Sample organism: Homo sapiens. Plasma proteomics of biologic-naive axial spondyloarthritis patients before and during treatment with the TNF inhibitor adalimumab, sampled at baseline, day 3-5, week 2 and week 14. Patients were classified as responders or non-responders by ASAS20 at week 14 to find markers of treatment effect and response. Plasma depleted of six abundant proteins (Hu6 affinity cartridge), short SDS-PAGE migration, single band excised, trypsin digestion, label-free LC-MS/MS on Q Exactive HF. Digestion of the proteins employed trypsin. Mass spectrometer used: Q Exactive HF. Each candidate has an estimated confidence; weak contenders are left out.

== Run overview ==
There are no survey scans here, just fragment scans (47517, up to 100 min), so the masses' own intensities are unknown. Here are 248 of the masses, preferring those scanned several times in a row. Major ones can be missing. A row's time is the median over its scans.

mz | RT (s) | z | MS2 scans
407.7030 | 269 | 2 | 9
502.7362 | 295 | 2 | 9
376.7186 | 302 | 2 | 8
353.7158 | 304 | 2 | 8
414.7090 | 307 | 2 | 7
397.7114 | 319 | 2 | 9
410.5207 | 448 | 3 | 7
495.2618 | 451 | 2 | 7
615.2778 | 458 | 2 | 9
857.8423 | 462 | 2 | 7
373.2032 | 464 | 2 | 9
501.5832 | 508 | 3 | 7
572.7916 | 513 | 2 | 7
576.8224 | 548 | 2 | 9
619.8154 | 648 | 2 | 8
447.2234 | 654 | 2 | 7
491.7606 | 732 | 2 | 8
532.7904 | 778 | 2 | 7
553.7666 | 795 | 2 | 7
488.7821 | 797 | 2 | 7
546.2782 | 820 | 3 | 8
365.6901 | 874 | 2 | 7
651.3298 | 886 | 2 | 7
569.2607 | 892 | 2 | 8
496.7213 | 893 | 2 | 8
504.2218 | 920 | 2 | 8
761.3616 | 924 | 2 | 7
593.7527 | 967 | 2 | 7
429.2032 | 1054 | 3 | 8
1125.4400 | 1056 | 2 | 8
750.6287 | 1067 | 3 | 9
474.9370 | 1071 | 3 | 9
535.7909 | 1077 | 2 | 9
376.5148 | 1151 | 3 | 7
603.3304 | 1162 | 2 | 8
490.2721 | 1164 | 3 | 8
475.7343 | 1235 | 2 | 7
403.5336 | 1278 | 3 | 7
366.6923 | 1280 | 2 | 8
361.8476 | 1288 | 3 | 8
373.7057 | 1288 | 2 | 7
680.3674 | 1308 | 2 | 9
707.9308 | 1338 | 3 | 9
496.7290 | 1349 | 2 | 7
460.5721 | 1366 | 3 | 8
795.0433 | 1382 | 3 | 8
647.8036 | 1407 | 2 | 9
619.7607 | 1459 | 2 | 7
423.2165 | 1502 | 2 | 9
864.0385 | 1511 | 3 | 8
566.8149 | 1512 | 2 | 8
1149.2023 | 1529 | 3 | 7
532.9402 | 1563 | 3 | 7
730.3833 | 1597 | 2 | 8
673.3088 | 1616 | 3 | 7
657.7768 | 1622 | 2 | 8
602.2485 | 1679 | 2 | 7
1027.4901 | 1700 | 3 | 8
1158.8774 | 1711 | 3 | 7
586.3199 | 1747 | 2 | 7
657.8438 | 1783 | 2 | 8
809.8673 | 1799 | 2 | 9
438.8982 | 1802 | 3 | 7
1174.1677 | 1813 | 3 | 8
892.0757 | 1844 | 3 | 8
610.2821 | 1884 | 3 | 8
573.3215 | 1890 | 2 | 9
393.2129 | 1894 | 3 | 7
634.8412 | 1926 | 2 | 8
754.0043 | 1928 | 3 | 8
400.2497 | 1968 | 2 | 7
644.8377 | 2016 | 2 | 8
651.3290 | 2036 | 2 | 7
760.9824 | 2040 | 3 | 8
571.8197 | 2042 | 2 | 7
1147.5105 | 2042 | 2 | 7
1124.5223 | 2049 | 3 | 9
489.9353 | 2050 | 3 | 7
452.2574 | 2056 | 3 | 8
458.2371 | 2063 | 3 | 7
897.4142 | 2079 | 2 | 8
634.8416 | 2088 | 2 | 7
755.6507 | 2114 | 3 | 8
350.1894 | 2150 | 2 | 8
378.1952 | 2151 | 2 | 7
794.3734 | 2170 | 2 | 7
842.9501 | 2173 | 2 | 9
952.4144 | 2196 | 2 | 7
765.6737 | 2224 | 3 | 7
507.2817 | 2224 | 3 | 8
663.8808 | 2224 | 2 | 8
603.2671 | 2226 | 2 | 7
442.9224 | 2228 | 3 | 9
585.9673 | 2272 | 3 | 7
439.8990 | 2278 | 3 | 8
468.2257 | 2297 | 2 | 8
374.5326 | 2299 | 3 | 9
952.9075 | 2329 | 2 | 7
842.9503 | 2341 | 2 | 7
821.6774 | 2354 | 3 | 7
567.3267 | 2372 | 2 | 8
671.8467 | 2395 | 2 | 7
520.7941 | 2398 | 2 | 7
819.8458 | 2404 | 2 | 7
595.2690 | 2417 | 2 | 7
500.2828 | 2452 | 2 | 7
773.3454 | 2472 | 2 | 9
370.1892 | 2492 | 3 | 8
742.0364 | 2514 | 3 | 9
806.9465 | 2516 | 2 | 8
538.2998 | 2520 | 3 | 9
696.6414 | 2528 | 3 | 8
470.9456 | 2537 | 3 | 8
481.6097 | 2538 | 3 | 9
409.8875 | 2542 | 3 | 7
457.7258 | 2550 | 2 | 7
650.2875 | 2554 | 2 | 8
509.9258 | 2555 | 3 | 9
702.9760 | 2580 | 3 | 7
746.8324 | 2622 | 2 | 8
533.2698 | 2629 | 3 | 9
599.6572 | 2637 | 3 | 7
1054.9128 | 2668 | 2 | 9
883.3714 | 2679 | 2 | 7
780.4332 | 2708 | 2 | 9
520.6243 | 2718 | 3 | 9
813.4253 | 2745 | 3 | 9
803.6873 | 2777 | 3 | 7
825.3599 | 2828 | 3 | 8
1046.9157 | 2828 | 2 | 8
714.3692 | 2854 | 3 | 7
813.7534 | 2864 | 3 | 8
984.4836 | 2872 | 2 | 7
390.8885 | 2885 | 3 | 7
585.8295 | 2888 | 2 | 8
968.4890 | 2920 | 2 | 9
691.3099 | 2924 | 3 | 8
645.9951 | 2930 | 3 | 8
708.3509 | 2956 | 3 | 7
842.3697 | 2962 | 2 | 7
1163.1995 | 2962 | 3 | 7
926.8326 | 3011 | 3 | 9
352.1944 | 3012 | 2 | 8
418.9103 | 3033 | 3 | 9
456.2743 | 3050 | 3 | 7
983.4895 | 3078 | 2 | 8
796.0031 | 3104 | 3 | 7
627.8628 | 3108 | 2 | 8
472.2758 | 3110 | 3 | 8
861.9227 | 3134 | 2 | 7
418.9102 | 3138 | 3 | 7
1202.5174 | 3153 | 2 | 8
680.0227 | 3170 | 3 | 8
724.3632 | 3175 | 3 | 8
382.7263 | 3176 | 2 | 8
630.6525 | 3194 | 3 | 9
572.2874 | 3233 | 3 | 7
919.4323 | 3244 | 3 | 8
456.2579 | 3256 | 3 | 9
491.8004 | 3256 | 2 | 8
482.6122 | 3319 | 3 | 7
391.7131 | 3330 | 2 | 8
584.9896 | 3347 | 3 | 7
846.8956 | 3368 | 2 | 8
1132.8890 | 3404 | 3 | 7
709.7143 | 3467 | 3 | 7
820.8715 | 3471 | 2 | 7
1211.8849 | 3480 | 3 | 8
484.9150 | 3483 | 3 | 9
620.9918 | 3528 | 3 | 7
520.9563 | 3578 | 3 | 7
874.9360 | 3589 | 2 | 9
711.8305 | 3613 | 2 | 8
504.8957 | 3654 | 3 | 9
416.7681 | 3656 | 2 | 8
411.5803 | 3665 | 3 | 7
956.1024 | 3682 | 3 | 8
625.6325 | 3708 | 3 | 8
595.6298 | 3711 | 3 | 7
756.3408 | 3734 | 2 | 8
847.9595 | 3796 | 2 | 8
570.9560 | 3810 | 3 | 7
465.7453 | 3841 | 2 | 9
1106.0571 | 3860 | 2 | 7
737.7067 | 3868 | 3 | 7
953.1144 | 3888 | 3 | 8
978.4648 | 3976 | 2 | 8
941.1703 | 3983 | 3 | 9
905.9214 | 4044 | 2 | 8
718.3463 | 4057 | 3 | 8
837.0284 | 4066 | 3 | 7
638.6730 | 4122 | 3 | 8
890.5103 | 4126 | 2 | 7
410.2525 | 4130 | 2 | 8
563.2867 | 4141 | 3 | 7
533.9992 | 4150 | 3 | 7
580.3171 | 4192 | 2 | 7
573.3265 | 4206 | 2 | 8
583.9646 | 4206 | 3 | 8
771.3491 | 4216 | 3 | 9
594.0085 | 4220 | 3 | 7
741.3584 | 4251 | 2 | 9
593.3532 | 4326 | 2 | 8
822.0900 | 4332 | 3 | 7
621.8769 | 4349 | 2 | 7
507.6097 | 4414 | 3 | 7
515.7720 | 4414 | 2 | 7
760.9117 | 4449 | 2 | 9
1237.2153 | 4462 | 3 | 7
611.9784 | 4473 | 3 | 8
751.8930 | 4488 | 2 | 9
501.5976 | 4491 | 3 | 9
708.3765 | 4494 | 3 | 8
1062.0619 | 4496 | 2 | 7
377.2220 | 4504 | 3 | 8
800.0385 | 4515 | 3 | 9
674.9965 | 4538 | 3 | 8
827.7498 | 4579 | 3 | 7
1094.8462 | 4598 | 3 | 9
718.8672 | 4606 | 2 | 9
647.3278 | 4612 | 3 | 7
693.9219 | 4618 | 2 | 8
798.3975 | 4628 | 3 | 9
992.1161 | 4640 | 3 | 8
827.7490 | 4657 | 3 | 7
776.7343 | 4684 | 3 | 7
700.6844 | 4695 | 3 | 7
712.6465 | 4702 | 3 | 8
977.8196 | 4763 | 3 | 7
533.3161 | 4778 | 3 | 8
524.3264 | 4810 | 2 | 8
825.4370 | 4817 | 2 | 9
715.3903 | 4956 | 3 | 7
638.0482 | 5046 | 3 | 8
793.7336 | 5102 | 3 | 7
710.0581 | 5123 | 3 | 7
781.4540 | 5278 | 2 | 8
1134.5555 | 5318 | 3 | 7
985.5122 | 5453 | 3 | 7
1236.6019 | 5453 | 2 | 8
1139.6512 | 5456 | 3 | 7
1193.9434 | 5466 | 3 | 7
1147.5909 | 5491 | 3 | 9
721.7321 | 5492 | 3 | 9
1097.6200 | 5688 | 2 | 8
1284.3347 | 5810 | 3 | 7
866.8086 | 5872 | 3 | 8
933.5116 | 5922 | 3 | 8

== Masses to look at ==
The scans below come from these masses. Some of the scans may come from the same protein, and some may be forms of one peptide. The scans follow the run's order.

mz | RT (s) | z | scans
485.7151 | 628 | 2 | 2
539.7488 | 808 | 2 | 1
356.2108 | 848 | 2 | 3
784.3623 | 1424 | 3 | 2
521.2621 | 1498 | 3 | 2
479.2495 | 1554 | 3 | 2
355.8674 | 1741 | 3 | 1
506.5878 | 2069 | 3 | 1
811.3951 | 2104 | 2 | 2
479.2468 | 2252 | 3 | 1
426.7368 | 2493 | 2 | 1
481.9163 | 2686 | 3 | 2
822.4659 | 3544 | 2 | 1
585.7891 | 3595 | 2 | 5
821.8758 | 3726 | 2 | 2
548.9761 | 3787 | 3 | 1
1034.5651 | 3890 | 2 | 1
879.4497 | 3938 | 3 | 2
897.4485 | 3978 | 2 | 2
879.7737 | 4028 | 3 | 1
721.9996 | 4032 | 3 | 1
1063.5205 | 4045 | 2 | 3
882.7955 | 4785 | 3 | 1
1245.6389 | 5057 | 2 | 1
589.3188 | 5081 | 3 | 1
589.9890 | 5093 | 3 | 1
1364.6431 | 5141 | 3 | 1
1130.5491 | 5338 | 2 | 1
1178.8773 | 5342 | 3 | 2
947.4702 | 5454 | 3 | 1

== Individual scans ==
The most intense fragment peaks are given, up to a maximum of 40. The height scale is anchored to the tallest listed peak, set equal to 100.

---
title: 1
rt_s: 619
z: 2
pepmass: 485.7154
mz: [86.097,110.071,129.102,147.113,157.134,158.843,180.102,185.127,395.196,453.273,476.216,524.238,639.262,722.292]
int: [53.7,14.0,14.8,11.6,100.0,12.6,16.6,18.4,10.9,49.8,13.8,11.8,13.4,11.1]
Proposed sequence: ALM[+15.9949]DETM[+15.9949]K
Estimated confidence: 99%
Alternative assignments: none found
From: Apolipoprotein E (APOE, P02649)
Peaks accounted for: 86.097 = imm L/I, 129.102 = y1-H2O, 147.113 = y1, 157.134 = a2, 185.127 = b2, 395.196 = y3, 524.238 = y4, 639.262 = y5

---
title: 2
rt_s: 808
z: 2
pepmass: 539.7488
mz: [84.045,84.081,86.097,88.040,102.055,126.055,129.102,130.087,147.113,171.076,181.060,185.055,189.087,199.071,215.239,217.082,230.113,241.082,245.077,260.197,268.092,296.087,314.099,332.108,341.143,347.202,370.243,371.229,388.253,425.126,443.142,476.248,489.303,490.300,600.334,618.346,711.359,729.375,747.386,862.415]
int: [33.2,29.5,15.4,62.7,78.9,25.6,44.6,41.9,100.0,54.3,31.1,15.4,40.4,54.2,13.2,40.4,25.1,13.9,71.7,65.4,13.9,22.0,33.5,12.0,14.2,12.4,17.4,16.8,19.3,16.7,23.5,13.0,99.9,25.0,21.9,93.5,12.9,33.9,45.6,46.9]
Proposed sequence: ESDEETQIK
Estimated confidence: 99%
Alternative assignments: none found
From: Apolipoprotein B-100 (APOB, P04114)
Peaks accounted for: 84.045 = imm E-H2O, 84.081 = imm K-NH3, 86.097 = imm L/I, 88.040 = imm D, 102.055 = a1, 129.102 = y1-H2O, 130.087 = y1-NH3, 147.113 = y1, 189.087 = a2, 199.071 = b2-H2O, 217.082 = b2, 230.113 = internal-TQ, 245.077 = internal-DE, 260.197 = y2, 314.099 = b3-H2O, 332.108 = b3, 370.243 = y3-H2O, 371.229 = y3-NH3, 388.253 = y3, 443.142 = b4-H2O, 489.303 = y4, 600.334 = y5-H2O, 618.346 = y5, 729.375 = y6-H2O, 747.386 = y6, 862.415 = y7

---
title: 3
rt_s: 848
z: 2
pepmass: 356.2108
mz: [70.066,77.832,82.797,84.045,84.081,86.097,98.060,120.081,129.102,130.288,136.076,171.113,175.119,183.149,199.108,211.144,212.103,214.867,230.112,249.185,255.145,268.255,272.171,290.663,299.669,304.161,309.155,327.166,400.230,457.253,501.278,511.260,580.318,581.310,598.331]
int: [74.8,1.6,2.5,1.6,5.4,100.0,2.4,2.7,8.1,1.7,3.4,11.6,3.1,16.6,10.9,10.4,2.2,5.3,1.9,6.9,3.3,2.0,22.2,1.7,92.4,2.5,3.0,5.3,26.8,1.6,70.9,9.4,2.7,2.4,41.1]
Proposed sequence: LPAASPR
Estimated confidence: 75%
Alternative assignments: LPGPTAR (15%)
Another sequence also explains some of the peaks.
From: Protein FAM186B (FAM186B, Q8IYM0), if the peptide is right
Fragments explained for the leading candidate: 70.066 = imm P, 86.097 = imm L/I, 175.119 = y1, 183.149 = a2, 211.144 = b2, 212.103 = internal-AAS-H2O, 230.112 = internal-AAS, 255.145 = y2-NH3, 272.171 = y2, 290.663 = y6-H2O(2+), 299.669 = y6(2+), 327.166 = internal-PAAS, 501.278 = y5, 580.318 = y6-H2O, 581.310 = y6-NH3, 598.331 = y6

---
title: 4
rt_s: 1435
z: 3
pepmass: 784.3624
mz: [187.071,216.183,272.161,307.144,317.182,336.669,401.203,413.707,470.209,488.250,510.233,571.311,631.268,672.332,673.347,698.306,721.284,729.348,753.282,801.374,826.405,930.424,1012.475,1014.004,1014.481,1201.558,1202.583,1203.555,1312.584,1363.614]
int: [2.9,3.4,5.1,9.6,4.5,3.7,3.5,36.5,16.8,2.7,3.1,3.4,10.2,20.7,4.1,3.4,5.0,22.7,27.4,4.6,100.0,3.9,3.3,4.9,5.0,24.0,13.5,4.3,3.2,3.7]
Proposed sequence: none found

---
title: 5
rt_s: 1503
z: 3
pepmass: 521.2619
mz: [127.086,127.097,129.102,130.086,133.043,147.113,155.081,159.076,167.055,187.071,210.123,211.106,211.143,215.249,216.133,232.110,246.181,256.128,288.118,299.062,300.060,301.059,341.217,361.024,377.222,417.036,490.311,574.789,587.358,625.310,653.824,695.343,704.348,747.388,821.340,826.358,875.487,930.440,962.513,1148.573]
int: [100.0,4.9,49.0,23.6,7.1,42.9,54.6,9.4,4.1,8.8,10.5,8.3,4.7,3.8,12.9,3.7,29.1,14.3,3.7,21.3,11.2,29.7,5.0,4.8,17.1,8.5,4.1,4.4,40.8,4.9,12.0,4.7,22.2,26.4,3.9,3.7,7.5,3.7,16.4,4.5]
Proposed sequence: GPTGTGESKC[+57.0215]PLMVK
Estimated confidence: 99%
Alternative assignments: none found
From: Transthyretin (TTR, P02766)
Peaks accounted for: 127.086 = a2, 129.102 = y1-H2O, 130.086 = y1-NH3, 133.043 = imm C(cam), 147.113 = y1, 155.081 = b2, 159.076 = internal-TG, 187.071 = internal-GE, 211.143 = internal-PL, 216.133 = internal-SK, 246.181 = y2, 256.128 = b3, 288.118 = internal-TGE, 377.222 = y3, 490.311 = y4, 574.789 = y10(2+), 587.358 = y5, 625.310 = y11(2+), 653.824 = y12(2+), 695.343 = y13-H2O(2+), 704.348 = y13(2+), 747.388 = y6, 875.487 = y7, 962.513 = y8, 1148.573 = y10

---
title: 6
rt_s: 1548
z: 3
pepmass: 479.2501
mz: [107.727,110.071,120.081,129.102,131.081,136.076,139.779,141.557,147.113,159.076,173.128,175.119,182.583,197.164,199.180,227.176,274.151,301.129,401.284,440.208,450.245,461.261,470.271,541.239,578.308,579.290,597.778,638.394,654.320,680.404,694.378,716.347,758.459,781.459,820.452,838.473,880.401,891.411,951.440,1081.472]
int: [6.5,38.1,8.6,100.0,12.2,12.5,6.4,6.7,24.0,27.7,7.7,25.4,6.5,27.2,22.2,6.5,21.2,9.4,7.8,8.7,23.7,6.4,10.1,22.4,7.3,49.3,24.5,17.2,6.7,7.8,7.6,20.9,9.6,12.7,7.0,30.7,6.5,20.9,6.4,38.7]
Proposed sequence: KIISDYHQ[+0.9840]QFR
Estimated confidence: 98%
Alternative assignments: none found
From: Apolipoprotein B-100 (APOB, P04114)
Peaks accounted for: 110.071 = imm H, 120.081 = imm F, 136.076 = imm Y, 175.119 = y1, 440.208 = y6(2+), 450.245 = y3, 541.239 = y8(2+), 579.290 = y4, 597.778 = y9(2+), 654.320 = y10(2+), 716.347 = y5, 1081.472 = y8

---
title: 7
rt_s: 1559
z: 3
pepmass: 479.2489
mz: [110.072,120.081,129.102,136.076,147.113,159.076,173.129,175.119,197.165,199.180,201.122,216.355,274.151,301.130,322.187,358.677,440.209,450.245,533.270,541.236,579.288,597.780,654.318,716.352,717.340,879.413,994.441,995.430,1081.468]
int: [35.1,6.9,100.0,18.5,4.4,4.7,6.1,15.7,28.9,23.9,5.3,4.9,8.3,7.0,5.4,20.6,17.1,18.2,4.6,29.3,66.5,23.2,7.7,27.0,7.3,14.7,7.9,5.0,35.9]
Same precursor as scan 6 and at about the same time. The peaks in common include that scan's y3, y4, y5, y6(2+), y8, y8(2+), y9(2+) and y10(2+).
Proposed sequence: KIISDYHQ[+0.9840]QFR
Estimated confidence: 95%
Alternative assignments: none found
From: Apolipoprotein B-100 (APOB, P04114)
Peaks accounted for: 110.072 = imm H, 120.081 = imm F, 136.076 = imm Y, 173.129 = internal-IS-CO, 175.119 = y1, 201.122 = internal-IS, 301.130 = internal-YH, 322.187 = y2, 358.677 = y5(2+), 440.209 = y6(2+), 450.245 = y3, 541.236 = y8(2+), 579.288 = y4, 597.780 = y9(2+), 654.318 = y10(2+), 716.352 = y5, 879.413 = y6, 994.441 = y7, 1081.468 = y8

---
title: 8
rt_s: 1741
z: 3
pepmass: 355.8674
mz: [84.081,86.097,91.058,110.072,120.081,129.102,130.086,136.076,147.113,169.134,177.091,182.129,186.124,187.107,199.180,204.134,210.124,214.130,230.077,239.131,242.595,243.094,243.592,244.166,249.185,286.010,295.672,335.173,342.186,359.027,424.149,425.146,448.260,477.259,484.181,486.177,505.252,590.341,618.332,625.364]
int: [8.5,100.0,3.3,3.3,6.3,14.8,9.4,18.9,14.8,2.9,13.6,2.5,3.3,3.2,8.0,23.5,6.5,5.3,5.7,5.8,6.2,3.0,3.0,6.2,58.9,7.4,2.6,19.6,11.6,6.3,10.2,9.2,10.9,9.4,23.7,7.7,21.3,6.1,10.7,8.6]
Proposed sequence: GRQYLIMGK
Estimated confidence: 99%
Alternative assignments: none found
From: Complement C5 (C5, P01031)
Peaks accounted for: 84.081 = imm K-NH3, 86.097 = imm L/I, 129.102 = y1-H2O, 130.086 = y1-NH3, 136.076 = imm Y, 147.113 = y1, 186.124 = y2-H2O, 187.107 = y2-NH3, 204.134 = y2, 214.130 = b2, 335.173 = y3, 342.186 = b3, 448.260 = y4, 477.259 = a4, 505.252 = b4, 590.341 = a5, 618.332 = b5

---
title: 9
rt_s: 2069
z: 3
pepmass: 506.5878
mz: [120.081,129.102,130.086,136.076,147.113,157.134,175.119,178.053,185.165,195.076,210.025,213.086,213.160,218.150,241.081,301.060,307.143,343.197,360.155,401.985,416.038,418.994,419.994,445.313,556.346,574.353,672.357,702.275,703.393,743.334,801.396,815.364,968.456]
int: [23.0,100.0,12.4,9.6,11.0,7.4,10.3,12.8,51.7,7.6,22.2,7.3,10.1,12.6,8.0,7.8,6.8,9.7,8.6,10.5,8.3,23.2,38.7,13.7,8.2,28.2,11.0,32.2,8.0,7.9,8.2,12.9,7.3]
Proposed sequence: [-17.0265]-QEMSKDLEEVKAK
Estimated confidence: 99%
Alternative assignments: none found
From: Apolipoprotein A-I (APOA1, P02647)
Peaks accounted for: 129.102 = y1-H2O, 130.086 = y1-NH3, 147.113 = y1, 213.086 = a2, 218.150 = y2, 241.081 = b2, 343.197 = y6-H2O(2+), 445.313 = y4, 556.346 = y5-H2O, 574.353 = y5, 702.275 = b6, 703.393 = y6, 815.364 = b7

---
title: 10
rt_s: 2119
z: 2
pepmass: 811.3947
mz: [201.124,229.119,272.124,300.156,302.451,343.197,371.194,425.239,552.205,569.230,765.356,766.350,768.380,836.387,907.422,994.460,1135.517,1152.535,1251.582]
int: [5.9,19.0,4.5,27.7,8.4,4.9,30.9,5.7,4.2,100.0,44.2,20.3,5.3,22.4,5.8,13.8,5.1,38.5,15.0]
Proposed sequence: VQ[+0.9840]AAVGTSAAPVPSDNH
Estimated confidence: 98%
Alternative assignments: none found
From: Apolipoprotein E (APOE, P02649)
Peaks accounted for: 201.124 = a2, 229.119 = b2, 272.124 = internal-Q[+0.9840]AA, 300.156 = b3, 343.197 = a4, 371.194 = b4, 552.205 = y5-NH3, 569.230 = y5, 765.356 = y7, 768.380 = b9-H2O, 836.387 = y8, 907.422 = y9, 994.460 = y10, 1135.517 = y12-NH3, 1152.535 = y12, 1251.582 = y13

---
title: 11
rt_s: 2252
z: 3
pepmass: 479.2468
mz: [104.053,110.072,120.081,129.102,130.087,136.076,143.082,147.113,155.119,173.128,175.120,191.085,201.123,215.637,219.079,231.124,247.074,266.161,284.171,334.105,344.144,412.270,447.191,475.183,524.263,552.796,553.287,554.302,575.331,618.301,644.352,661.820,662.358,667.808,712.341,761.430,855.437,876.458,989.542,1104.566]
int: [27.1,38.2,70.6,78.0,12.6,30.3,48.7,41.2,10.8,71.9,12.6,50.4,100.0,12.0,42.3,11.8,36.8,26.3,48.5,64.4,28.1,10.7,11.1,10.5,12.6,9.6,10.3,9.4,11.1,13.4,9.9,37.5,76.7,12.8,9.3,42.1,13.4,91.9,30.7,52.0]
Proposed sequence: LSMDIDVSYKHK
Estimated confidence: 99%
Alternative assignments: none found
From: Complement C5 (C5, P01031)
Peaks accounted for: 104.053 = imm M, 110.072 = imm H, 129.102 = y1-H2O, 130.087 = y1-NH3, 136.076 = imm Y, 147.113 = y1, 173.128 = a2, 191.085 = internal-SM-CO, 201.123 = b2, 219.079 = internal-SM, 247.074 = internal-MD, 266.161 = y2-H2O, 284.171 = y2, 334.105 = internal-SMD, 344.144 = internal-DID, 412.270 = y3, 447.191 = b4, 475.183 = internal-MDID, 552.796 = y9(2+), 575.331 = y4, 618.301 = y10(2+), 644.352 = y5-H2O, 661.820 = y11(2+), 662.358 = y5, 761.430 = y6, 876.458 = y7, 989.542 = y8, 1104.566 = y9

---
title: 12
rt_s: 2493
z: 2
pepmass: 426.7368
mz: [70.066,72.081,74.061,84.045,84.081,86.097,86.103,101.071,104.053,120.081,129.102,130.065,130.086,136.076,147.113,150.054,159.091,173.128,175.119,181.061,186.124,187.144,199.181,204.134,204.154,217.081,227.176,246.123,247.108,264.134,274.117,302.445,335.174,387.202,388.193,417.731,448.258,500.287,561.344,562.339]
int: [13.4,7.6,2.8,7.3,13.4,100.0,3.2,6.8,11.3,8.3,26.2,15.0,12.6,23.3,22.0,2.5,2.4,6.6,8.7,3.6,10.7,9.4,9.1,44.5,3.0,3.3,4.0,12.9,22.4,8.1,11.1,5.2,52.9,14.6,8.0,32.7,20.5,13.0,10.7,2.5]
Compared with scan 8, this peptide measures about 213.12 Da lighter. The peaks in common include scan 8's y1, y2, y3 and y4.
Proposed sequence: QYLIMGK
Estimated confidence: 99%
Alternative assignments: none found
From: Complement C5 (C5, P01031)
Peaks accounted for: 84.045 = imm Q-NH3, 84.081 = imm K-NH3, 86.097 = imm L/I, 101.071 = a1, 104.053 = imm M, 129.102 = y1-H2O, 130.086 = y1-NH3, 136.076 = imm Y, 147.113 = y1, 186.124 = y2-H2O, 199.181 = internal-LI-CO, 204.134 = y2, 227.176 = internal-LI, 264.134 = a2, 274.117 = b2-H2O, 335.174 = y3, 387.202 = b3-H2O, 417.731 = p-H2O(2+), 448.258 = y4, 500.287 = b4-H2O, 561.344 = y5

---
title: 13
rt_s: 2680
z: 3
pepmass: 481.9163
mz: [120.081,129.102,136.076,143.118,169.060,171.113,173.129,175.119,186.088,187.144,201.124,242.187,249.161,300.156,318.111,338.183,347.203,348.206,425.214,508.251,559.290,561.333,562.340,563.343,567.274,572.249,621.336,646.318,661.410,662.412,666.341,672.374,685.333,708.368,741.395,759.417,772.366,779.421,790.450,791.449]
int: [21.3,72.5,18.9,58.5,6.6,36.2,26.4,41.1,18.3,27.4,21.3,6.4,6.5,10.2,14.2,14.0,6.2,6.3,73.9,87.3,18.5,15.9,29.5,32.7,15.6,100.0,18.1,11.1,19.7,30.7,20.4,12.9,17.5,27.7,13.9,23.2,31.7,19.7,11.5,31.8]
Proposed sequence: LKEGMLSIM[+15.9949]SYR
Estimated confidence: 98%
Alternative assignments: none found
From: Complement C5 (C5, P01031)
Peaks accounted for: 136.076 = imm Y, 175.119 = y1, 242.187 = b2, 318.111 = internal-EGM, 338.183 = y2, 425.214 = y3, 508.251 = y4-CH4SO, 559.290 = b5, 572.249 = y4, 621.336 = y5-CH4SO, 672.374 = b6, 685.333 = y5, 708.368 = y6-CH4SO, 741.395 = b7-H2O, 772.366 = y6

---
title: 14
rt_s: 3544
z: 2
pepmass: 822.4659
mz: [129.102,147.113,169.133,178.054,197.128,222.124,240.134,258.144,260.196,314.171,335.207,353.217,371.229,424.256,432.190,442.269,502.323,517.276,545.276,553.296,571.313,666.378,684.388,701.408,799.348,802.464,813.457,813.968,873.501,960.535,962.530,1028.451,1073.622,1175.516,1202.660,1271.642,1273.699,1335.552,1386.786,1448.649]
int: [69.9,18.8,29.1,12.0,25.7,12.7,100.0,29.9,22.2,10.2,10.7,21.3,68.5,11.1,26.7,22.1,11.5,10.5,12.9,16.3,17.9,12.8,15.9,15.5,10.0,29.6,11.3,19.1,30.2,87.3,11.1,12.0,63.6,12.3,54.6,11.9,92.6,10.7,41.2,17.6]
Proposed sequence: EKIAELSATAQEIIK
Estimated confidence: 99%
Alternative assignments: none found
From: Apolipoprotein B-100 (APOB, P04114)
Peaks accounted for: 129.102 = y1-H2O, 147.113 = y1, 240.134 = b2-H2O, 258.144 = b2, 260.196 = y2, 314.171 = internal-IAE, 353.217 = b3-H2O, 371.229 = b3, 424.256 = b4-H2O, 442.269 = b4, 502.323 = y4, 553.296 = b5-H2O, 571.313 = b5, 666.378 = b6-H2O, 684.388 = b6, 701.408 = y6, 802.464 = y7, 813.457 = p-H2O(2+), 873.501 = y8, 960.535 = y9, 1073.622 = y10, 1202.660 = y11, 1271.642 = b12, 1273.699 = y12, 1386.786 = y13

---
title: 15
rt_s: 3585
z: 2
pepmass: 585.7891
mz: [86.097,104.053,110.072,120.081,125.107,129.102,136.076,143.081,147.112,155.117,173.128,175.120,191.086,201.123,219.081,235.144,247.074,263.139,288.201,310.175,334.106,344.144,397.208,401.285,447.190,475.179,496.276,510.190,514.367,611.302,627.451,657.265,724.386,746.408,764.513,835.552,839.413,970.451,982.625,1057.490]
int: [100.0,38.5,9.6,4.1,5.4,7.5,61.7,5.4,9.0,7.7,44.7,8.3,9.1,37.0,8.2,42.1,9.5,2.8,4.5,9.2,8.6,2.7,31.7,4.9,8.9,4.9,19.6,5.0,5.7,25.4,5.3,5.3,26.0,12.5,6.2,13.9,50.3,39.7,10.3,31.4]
Compared with scan 11, this peptide measures about 265.15 Da lighter. Recurring here: scan 11's b2, b4 and y1. Shifted by that mass: that scan's y4 to 310.175 (y2 here), y5 to 397.208 (y3 here), y6 to 496.276 (y4 here), y7 to 611.302 (y5 here), y8 to 724.386 (y6 here).
Proposed sequence: LSMDIDVSYK
Estimated confidence: 99%
Alternative assignments: none found
From: Complement C5 (C5, P01031)
Peaks accounted for: 86.097 = imm L/I, 104.053 = imm M, 129.102 = y1-H2O, 136.076 = imm Y, 147.112 = y1, 173.128 = a2, 191.086 = internal-SM-CO, 201.123 = b2, 219.081 = internal-SM, 247.074 = internal-MD, 310.175 = y2, 334.106 = internal-SMD, 344.144 = internal-DID, 397.208 = y3, 447.190 = b4, 496.276 = y4, 611.302 = y5, 724.386 = y6, 839.413 = y7, 970.451 = y8, 1057.490 = y9

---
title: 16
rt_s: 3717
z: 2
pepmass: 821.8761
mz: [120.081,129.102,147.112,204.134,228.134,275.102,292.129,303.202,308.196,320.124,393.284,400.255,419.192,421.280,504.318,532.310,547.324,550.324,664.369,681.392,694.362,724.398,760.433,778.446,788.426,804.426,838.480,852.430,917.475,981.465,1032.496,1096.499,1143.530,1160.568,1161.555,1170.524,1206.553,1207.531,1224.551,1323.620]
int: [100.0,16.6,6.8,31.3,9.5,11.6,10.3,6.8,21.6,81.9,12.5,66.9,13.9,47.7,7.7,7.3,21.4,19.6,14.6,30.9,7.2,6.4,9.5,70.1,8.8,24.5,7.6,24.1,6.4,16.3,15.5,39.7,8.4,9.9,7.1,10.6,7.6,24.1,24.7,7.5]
Proposed sequence: DGFVQDEGTM[+15.9949]FPVGK
Estimated confidence: 99%
Alternative assignments: none found
From: Complement component C7 (C7, P10643)
Peaks accounted for: 120.081 = imm F, 129.102 = y1-H2O, 147.112 = y1, 204.134 = y2, 228.134 = internal-VQ, 292.129 = a3, 303.202 = y3, 320.124 = b3, 400.255 = y4, 419.192 = b4, 547.324 = y5, 694.362 = y6, 788.426 = y8-CH4SO, 852.430 = y8, 917.475 = y9-CH4SO, 981.465 = y9, 1032.496 = y10-CH4SO, 1096.499 = y10, 1206.553 = y11-H2O, 1207.531 = y11-NH3, 1224.551 = y11, 1323.620 = y12

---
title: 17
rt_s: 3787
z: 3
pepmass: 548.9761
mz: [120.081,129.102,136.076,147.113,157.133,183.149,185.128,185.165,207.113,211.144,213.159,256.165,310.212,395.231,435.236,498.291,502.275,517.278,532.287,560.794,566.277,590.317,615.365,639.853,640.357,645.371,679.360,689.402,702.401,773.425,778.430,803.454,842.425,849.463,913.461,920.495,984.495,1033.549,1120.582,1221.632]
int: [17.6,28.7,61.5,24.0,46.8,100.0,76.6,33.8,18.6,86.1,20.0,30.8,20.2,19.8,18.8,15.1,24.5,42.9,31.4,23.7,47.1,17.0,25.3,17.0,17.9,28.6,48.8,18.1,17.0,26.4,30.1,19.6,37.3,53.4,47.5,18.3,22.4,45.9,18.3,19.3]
Proposed sequence: EKIAELSATAQ[+0.9840]EIIK
Estimated confidence: 45%
Alternative assignments: none found
From: Apolipoprotein B-100 (APOB, P04114), if the peptide is right
Peaks accounted for: 129.102 = y1-H2O, 147.113 = y1, 702.401 = y6, 803.454 = y7

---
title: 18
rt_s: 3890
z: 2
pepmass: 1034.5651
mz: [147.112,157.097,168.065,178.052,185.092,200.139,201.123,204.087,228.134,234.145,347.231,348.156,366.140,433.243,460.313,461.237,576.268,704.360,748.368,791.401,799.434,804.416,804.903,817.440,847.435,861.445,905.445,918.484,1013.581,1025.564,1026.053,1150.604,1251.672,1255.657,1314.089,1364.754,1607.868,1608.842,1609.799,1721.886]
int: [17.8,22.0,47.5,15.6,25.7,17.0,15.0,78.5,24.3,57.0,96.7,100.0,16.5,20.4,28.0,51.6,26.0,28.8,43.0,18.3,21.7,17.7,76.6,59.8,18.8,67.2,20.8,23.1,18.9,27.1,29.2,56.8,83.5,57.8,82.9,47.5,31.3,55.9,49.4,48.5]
Proposed sequence: SPYIDKITHYNYLILSK
Estimated confidence: 90%
Alternative assignments: none found
From: Complement C5 (C5, P01031)
Peaks accounted for: 147.112 = y1, 157.097 = a2, 185.092 = b2, 201.123 = internal-LS, 234.145 = y2, 347.231 = y3, 348.156 = b3, 433.243 = a4, 460.313 = y4, 461.237 = b4, 576.268 = b5, 704.360 = b6, 748.368 = b12(2+), 799.434 = b7-H2O, 804.903 = b13(2+), 817.440 = b7, 861.445 = b14(2+), 918.484 = b8, 1013.581 = y8, 1025.564 = p-H2O(2+), 1026.053 = p-NH3(2+), 1150.604 = y9, 1251.672 = y10, 1364.754 = y11, 1607.868 = y13, 1721.886 = b14

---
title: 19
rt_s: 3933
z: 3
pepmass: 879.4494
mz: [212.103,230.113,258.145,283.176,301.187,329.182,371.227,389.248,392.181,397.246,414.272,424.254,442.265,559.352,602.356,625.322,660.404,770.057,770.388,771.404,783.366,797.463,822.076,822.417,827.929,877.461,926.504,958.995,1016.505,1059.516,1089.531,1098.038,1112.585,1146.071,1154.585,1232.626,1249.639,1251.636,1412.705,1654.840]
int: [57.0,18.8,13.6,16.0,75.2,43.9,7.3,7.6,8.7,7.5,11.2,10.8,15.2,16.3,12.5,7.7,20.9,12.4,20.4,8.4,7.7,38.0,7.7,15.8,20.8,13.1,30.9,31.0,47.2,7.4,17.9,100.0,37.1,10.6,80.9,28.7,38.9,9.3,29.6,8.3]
Proposed sequence: ATGVLYDYVNKYHWEHTGLTLR
Estimated confidence: 99%
Alternative assignments: none found
From: Apolipoprotein B-100 (APOB, P04114)
Peaks accounted for: 212.103 = b3-H2O, 230.113 = b3, 258.145 = internal-TGV, 301.187 = a4, 329.182 = b4, 371.227 = internal-TGVL, 389.248 = y3, 392.181 = internal-LYD, 414.272 = a5, 424.254 = b5-H2O, 442.265 = b5, 559.352 = y5, 625.322 = y10(2+), 660.404 = y6, 797.463 = y7, 827.929 = y13(2+), 877.461 = y14(2+), 926.504 = y8, 958.995 = y15(2+), 1016.505 = y16(2+), 1089.531 = y17-NH3(2+), 1098.038 = y17(2+), 1112.585 = y9, 1146.071 = y18-NH3(2+), 1154.585 = y18(2+), 1232.626 = y20(2+), 1249.639 = y10, 1412.705 = y11, 1654.840 = y13

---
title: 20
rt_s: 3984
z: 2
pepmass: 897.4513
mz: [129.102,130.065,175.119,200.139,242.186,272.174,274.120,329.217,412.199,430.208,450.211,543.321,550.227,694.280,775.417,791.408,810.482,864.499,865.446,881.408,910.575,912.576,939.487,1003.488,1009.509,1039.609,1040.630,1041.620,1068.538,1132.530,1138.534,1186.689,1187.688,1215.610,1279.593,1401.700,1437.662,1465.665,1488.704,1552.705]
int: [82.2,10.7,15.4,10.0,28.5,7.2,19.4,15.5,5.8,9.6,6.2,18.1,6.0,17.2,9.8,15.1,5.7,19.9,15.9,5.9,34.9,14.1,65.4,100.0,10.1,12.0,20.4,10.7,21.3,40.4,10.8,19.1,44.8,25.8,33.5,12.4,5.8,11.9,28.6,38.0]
Proposed sequence: LKSWFEPLVEDM[+15.9949]QR
Estimated confidence: 99%
Alternative assignments: none found
From: Apolipoprotein E (APOE, P02649)
Peaks accounted for: 175.119 = y1, 242.186 = b2, 329.217 = b3, 450.211 = y3, 550.227 = internal-SWFE, 694.280 = y5, 791.408 = b6, 865.446 = p-CH4SO(2+), 939.487 = y8-CH4SO, 1003.488 = y8, 1132.530 = y9, 1279.593 = y10, 1465.665 = y11, 1488.704 = y12-CH4SO, 1552.705 = y12

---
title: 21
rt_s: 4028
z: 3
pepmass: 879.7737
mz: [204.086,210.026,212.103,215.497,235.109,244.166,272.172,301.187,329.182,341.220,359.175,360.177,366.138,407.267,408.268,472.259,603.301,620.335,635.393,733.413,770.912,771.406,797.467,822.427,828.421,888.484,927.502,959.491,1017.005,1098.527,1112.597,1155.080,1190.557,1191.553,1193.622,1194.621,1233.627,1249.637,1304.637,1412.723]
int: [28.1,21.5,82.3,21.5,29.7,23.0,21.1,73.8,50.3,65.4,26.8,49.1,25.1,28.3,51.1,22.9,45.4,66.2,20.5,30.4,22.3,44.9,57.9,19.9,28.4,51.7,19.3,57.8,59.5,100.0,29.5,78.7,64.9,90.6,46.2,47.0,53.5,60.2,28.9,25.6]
Relative to scan 19, this peptide measures about 0.97 Da heavier. Recurring here: that scan's b4, y7, y9, y10 and y11. Shifted by that mass, divided by the ion's charge: that scan's y13(2+) to 828.421, y15(2+) to 959.491, y16(2+) to 1017.005, y17(2+) to 1098.527, y18(2+) to 1155.080.
Proposed sequence: ATGVLYDYVN[+0.9840]KYHWEHTGLTLR
Estimated confidence: 90%
Alternative assignments: none found
From: Apolipoprotein B-100 (APOB, P04114)
Peaks accounted for: 212.103 = b3-H2O, 301.187 = a4, 329.182 = b4, 770.912 = y12(2+), 797.467 = y7, 828.421 = y13(2+), 959.491 = y15(2+), 1017.005 = y16(2+), 1098.527 = y17(2+), 1112.597 = y9, 1155.080 = y18(2+), 1249.637 = y10, 1412.723 = y11

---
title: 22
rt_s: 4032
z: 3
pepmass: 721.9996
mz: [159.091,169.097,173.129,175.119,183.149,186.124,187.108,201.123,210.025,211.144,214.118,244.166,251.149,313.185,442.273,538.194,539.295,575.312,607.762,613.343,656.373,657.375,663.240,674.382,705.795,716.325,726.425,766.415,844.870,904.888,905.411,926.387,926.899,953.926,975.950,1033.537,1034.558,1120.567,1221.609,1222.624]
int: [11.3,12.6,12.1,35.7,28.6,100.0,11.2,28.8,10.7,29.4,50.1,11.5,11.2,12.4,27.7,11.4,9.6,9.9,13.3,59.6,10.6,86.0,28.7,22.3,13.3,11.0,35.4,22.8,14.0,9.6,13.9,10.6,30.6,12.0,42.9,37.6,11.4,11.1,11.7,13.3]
Proposed sequence: NVVYTC[+57.0215]NEGYSLIGNPVAR and a calcium ion in place of two protons (+37.947 Da), position not fixed by the fragments
Estimated confidence: 40%
Alternative assignments: none found
From: Complement component C7 (C7, P10643), if the peptide is right
Peaks accounted for: 173.129 = internal-SL-CO, 175.119 = y1, 186.124 = a2, 201.123 = internal-SL, 214.118 = b2, 313.185 = b3, 442.273 = y4, 539.295 = y5-NH3, 613.343 = y6, 716.325 = p-NH3(3+), 726.425 = y7, 844.870 = y15(2+), 926.387 = y16(2+), 975.950 = y17(2+)

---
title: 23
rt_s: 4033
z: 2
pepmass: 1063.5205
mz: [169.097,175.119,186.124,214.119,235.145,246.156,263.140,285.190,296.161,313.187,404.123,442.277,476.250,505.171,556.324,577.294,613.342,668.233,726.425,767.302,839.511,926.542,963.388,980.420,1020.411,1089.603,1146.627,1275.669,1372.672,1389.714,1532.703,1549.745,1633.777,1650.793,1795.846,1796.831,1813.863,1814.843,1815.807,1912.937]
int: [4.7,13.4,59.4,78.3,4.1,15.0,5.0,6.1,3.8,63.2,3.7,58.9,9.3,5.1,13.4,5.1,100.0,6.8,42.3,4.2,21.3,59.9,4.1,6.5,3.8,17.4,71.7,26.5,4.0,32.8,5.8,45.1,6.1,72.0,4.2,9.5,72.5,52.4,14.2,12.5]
Proposed sequence: NVVYTC[+57.0215]NEGYSLIGNPVAR
Estimated confidence: 99%
Alternative assignments: none found
From: Complement component C7 (C7, P10643)
Peaks accounted for: 175.119 = y1, 186.124 = a2, 214.119 = b2, 235.145 = internal-VY-CO, 246.156 = y2, 263.140 = internal-VY, 285.190 = a3, 296.161 = b3-NH3, 313.187 = b3, 404.123 = internal-C[+57.0215]NE, 442.277 = y4, 476.250 = b4, 505.171 = internal-TC[+57.0215]NE, 556.324 = y5, 577.294 = b5, 613.342 = y6, 726.425 = y7, 839.511 = y8, 926.542 = y9, 963.388 = b8-NH3, 980.420 = b8, 1020.411 = b9-NH3, 1089.603 = y10, 1146.627 = y11, 1275.669 = y12, 1389.714 = y13, 1549.745 = y14, 1633.777 = y15-NH3, 1650.793 = y15, 1795.846 = y16-H2O, 1796.831 = y16-NH3, 1813.863 = y16, 1912.937 = y17

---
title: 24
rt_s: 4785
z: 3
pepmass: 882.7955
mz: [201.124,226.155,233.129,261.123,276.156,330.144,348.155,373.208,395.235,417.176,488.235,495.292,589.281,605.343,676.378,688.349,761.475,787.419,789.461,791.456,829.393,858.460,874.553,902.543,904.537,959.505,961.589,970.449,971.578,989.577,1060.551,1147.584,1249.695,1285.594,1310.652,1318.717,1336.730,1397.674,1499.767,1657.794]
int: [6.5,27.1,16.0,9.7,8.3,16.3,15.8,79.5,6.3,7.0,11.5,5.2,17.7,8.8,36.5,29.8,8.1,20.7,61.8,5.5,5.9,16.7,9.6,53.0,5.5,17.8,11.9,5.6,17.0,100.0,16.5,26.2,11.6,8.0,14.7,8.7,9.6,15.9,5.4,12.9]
Proposed sequence: RYTIAALLSPYSYSTTAVVTN[+0.9840]PKE
Estimated confidence: 99%
Alternative assignments: none found
From: Transthyretin (TTR, P02766)
Peaks accounted for: 201.124 = internal-LS, 226.155 = internal-PK, 233.129 = internal-PY-CO, 261.123 = internal-PY, 276.156 = y2, 330.144 = internal-SPY-H2O, 348.155 = internal-SPY, 373.208 = y3, 395.235 = b7(2+), 488.235 = y4, 495.292 = b9(2+), 589.281 = y5, 605.343 = b5, 676.378 = b6, 688.349 = y6, 787.419 = y7, 789.461 = b7, 829.393 = y15(2+), 858.460 = y8, 874.553 = a8, 902.543 = b8, 959.505 = y9, 989.577 = b9, 1060.551 = y10, 1147.584 = y11, 1249.695 = b11, 1310.652 = y12, 1318.717 = b12-H2O, 1336.730 = b12, 1397.674 = y13, 1657.794 = y15

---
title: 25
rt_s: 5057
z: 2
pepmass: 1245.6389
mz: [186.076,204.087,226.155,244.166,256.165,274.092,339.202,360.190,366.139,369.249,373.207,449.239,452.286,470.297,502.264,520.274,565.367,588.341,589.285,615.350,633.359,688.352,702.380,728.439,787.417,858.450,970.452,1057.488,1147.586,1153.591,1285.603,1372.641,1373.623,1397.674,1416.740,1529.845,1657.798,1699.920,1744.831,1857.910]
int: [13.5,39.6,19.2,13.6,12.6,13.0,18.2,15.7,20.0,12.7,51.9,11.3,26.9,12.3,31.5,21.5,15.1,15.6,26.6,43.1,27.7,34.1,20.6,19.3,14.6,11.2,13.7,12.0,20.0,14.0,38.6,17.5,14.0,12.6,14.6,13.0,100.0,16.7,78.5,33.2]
Compared with scan 24, the neutral mass is about 156.10 Da lighter. The peaks in common include that scan's y3, y5, y6, y7, y8, y11, y13 and y15. Moved by the same mass: that scan's b5 to 449.239 (b4 here), b6 to 520.274 (b5 here), b7 to 633.359 (b6 here).
Proposed sequence: YTIAALLSPYSYSTTAVVTN[+0.9840]PKE
Estimated confidence: 98%
Alternative assignments: none found
From: Transthyretin (TTR, P02766)
Peaks accounted for: 226.155 = internal-PK, 256.165 = internal-IAA, 360.190 = b3-H2O, 369.249 = internal-IAAL, 373.207 = y3, 449.239 = b4, 502.264 = b5-H2O, 520.274 = b5, 589.285 = y5, 615.350 = b6-H2O, 633.359 = b6, 688.352 = y6, 728.439 = b7-H2O, 787.417 = y7, 858.450 = y8, 1147.586 = y11, 1397.674 = y13, 1657.798 = y15, 1744.831 = y16, 1857.910 = y17

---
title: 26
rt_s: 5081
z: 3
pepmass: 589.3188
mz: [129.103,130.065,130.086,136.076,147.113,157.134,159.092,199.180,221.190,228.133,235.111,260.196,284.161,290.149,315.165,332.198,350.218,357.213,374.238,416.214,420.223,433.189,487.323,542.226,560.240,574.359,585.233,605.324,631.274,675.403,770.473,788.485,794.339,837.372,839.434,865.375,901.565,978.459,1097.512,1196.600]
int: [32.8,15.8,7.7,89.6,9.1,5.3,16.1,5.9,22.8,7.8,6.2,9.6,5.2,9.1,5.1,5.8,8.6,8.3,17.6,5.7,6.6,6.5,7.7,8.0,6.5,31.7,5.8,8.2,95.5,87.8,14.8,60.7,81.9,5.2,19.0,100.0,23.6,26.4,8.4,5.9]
Proposed sequence: M[+15.9949]VE[-18.0106]TTAYALLTSLNLK
Estimated confidence: 35%
Alternative assignments: M[+15.9949]VETT[-18.0106]AYALLTSLNLK (25%); M[+15.9949]VET[-18.0106]TAYALLTSLNLK (25%)
Localization is not certain.
From: Complement C5 (C5, P01031)
Fragments explained for the leading candidate: 129.103 = y1-H2O, 130.086 = y1-NH3, 136.076 = imm Y, 147.113 = y1, 228.133 = internal-LN, 260.196 = y2, 315.165 = internal-SLN, 357.213 = y3-NH3, 374.238 = y3, 416.214 = internal-TSLN, 487.323 = y4, 542.226 = b5-H2O, 560.240 = b5, 574.359 = y5, 631.274 = b6, 675.403 = y6, 770.473 = y7-H2O, 788.485 = y7, 794.339 = b7, 865.375 = b8, 901.565 = y8, 978.459 = b9

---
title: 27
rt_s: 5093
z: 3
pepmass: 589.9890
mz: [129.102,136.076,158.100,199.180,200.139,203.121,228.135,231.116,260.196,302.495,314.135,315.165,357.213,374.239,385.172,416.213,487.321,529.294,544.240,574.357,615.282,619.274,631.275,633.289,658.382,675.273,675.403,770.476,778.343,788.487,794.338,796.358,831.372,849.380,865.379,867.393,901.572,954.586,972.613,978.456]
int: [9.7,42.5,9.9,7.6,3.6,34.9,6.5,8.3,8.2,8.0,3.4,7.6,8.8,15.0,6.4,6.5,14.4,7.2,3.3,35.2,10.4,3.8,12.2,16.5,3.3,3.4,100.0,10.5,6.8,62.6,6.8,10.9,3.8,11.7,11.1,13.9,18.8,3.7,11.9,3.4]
Proposed sequence: MVETTAYALLTSLNLK
Estimated confidence: 99%
Alternative assignments: none found
From: Complement C5 (C5, P01031)
Peaks accounted for: 129.102 = y1-H2O, 136.076 = imm Y, 200.139 = internal-LN-CO, 203.121 = a2, 228.135 = internal-LN, 231.116 = b2, 260.196 = y2, 315.165 = internal-SLN, 357.213 = y3-NH3, 374.239 = y3, 416.213 = internal-TSLN, 487.321 = y4, 544.240 = b5-H2O, 574.357 = y5, 615.282 = b6-H2O, 633.289 = b6, 658.382 = y6-NH3, 675.403 = y6, 770.476 = y7-H2O, 778.343 = b7-H2O, 788.487 = y7, 796.358 = b7, 849.380 = b8-H2O, 867.393 = b8, 901.572 = y8, 972.613 = y9

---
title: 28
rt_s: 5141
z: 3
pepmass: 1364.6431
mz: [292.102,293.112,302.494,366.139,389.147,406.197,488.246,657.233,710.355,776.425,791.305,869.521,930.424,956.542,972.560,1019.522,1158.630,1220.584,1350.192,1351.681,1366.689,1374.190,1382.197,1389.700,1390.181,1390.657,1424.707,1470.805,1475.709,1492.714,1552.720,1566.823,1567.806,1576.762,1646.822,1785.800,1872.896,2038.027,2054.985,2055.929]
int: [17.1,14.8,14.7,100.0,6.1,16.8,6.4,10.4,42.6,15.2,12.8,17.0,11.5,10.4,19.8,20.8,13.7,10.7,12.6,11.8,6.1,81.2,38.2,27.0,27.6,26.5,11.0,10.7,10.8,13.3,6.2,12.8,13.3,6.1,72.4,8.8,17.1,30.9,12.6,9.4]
Proposed sequence: EAYC[+57.0215]LDGM[+15.9949]WTTPPLC[+57.0215]LEPC[+57.0215]TLSFTEMEKNNLLLK as its M+1 isotope
Estimated confidence: 30%
Alternative assignments: EAYC[+57.0215]LDGMW[+15.9949]TTPPLC[+57.0215]LEPC[+57.0215]TLSFTEMEKNNLLLK as its M+1 isotope (25%)
Localization is not certain.
From: Coagulation factor XIII B chain (F13B, P05160), if the peptide is right
Fragments explained for the leading candidate: 389.147 = internal-C[+57.0215]LD, 710.355 = internal-PPLC[+57.0215]LE, 791.305 = b7-H2O, 1019.522 = y17(2+), 1220.584 = y20(2+), 1374.190 = y23(2+), 1424.707 = y24(2+), 1566.823 = y13, 2038.027 = y17

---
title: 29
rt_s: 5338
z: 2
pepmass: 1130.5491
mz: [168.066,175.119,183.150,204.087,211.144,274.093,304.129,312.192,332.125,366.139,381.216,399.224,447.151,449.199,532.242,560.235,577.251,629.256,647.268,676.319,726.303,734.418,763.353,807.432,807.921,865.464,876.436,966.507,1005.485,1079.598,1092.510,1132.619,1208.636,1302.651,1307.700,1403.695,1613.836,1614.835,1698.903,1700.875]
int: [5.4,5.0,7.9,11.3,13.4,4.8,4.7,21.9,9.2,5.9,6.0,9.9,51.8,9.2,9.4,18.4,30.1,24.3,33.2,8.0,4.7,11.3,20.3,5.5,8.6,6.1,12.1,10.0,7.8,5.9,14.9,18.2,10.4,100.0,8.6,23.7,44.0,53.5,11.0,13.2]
Proposed sequence: [-17.0265]-QGYDLSPLTPLSELSVQC[+57.0215]NR
Estimated confidence: 99%
Alternative assignments: none found
From: Coagulation factor XIII B chain (F13B, P05160)
Peaks accounted for: 175.119 = y1, 183.150 = internal-PL-CO, 211.144 = internal-PL, 304.129 = a3, 312.192 = internal-PLT, 332.125 = b3, 399.224 = internal-SPLT, 447.151 = b4, 449.199 = y3, 532.242 = a5, 560.235 = b5, 577.251 = y4, 629.256 = b6-H2O, 647.268 = b6, 676.319 = y5, 726.303 = b7-H2O, 763.353 = y6, 876.436 = y7, 1005.485 = y8, 1092.510 = y9, 1302.651 = y11, 1403.695 = y12, 1613.836 = y14, 1614.835 = y14 iso1, 1700.875 = y15

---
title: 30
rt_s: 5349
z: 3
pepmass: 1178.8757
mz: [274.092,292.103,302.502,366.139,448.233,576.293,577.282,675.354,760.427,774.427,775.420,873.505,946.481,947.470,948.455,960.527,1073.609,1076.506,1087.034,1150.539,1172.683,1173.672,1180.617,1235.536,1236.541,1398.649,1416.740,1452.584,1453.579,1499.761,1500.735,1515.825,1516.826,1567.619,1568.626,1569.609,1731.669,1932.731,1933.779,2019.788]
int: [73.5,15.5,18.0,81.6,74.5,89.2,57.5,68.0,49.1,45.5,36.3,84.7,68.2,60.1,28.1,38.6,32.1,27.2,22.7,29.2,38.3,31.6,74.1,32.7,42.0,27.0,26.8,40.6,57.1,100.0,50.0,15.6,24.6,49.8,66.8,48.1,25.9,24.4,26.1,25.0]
Proposed sequence: not identified

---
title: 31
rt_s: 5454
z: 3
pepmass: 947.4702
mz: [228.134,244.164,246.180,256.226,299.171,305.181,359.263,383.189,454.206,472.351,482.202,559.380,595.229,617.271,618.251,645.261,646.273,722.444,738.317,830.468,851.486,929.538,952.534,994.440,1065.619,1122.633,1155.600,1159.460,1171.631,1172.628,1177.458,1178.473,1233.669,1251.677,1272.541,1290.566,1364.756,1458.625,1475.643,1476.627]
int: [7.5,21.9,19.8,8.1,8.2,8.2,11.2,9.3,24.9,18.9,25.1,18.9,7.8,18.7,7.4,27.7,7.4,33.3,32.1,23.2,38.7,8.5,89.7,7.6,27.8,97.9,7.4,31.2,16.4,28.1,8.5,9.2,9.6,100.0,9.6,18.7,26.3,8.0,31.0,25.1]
Proposed sequence: YGGGFYSTQDTINAIEGLTEYSLLVK as its M+1 isotope
Estimated confidence: 85%
Alternative assignments: none found
From: Complement C5 (C5, P01031)
Peaks accounted for: 228.134 = internal-IN, 246.180 = y2, 299.171 = internal-INA, 359.263 = y3, 454.206 = a5, 472.351 = y4, 482.202 = b5, 559.380 = y5, 617.271 = a6, 645.261 = b6, 722.444 = y6, 851.486 = y7, 952.534 = y8, 1065.619 = y9, 1122.633 = y10, 1159.460 = b11-H2O, 1177.458 = b11, 1233.669 = y11-H2O, 1251.677 = y11, 1272.541 = b12-H2O, 1290.566 = b12, 1364.756 = y12, 1458.625 = b14-NH3, 1475.643 = b14

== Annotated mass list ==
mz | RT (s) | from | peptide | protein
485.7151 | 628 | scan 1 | ALM[+15.9949]DETM[+15.9949]K | APOE
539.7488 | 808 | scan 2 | ESDEETQIK | APOB
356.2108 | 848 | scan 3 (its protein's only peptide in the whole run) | LPAASPR (uncertain) | FAM186B, if the peptide is right (rests on one peptide)
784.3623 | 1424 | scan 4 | no label | -
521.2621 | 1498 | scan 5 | GPTGTGESKC[+57.0215]PLMVK | TTR
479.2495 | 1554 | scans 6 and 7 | KIISDYHQ[+0.9840]QFR | APOB
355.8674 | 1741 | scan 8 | GRQYLIMGK | C5
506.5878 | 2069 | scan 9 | [-17.0265]-QEMSKDLEEVKAK | APOA1
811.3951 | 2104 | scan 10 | VQ[+0.9840]AAVGTSAAPVPSDNH | APOE
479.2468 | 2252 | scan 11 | LSMDIDVSYKHK | C5
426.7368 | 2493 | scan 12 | QYLIMGK | C5
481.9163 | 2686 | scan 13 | LKEGMLSIM[+15.9949]SYR | C5
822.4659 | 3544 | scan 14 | EKIAELSATAQEIIK | APOB
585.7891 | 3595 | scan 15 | LSMDIDVSYK | C5
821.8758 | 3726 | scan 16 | DGFVQDEGTM[+15.9949]FPVGK | C7
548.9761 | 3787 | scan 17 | EKIAELSATAQ[+0.9840]EIIK (only a guess) | APOB, if the peptide is right
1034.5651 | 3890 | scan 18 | SPYIDKITHYNYLILSK | C5
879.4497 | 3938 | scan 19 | ATGVLYDYVNKYHWEHTGLTLR | APOB
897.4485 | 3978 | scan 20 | LKSWFEPLVEDM[+15.9949]QR | APOE
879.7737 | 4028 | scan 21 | ATGVLYDYVN[+0.9840]KYHWEHTGLTLR | APOB
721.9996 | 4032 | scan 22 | NVVYTC[+57.0215]NEGYSLIGNPVAR, carrying a calcium ion in place of two protons (+37.947 Da) at an undetermined site (only a guess) | C7, if the peptide is right
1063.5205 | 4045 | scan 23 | NVVYTC[+57.0215]NEGYSLIGNPVAR | C7
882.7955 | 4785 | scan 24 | RYTIAALLSPYSYSTTAVVTN[+0.9840]PKE | TTR
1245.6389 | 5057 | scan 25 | YTIAALLSPYSYSTTAVVTN[+0.9840]PKE | TTR
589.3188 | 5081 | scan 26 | M[+15.9949]VE[-18.0106]TTAYALLTSLNLK (site uncertain) | C5
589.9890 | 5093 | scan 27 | MVETTAYALLTSLNLK | C5
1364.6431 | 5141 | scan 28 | EAYC[+57.0215]LDGM[+15.9949]WTTPPLC[+57.0215]LEPC[+57.0215]TLSFTEMEKNNLLLK as its M+1 isotope (only a guess) | F13B, if the peptide is right
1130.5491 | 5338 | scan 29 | [-17.0265]-QGYDLSPLTPLSELSVQC[+57.0215]NR | F13B
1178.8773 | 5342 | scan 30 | no label | -
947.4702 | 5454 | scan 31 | YGGGFYSTQDTINAIEGLTEYSLLVK as its M+1 isotope | C5

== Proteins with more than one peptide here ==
- Scans 1, 10 and 20: 3 peptides of Apolipoprotein E (APOE, P02649). These scans cover residues 80-87, 279-292 and 301-317 of its 317 residues.
- Scans 2, 6, 7, 14, 19 and 21: 4 peptides of Apolipoprotein B-100 (APOB, P04114). These scans cover residues 4047-4055, 4077-4098, 4464-4478 and 4486-4496 of its 4563 residues. Scan 17 may belong here too.
- Scans 5, 24 and 25: 3 peptides of Transthyretin (TTR, P02766). These scans cover residues 21-35 and 124-147 of its 147 residues.
- Scans 8, 11, 12, 13, 15, 18, 26, 27 and 31: 8 peptides of Complement C5 (C5, P01031). These scans cover residues 490-506, 1049-1060, 1247-1262, 1280-1305, 1309-1320 and 1614-1622 of its 1676 residues.
- Scans 16 and 23: 2 peptides of Complement component C7 (C7, P10643). These scans cover residues 579-612 of its 843 residues. Scan 22 may belong here too.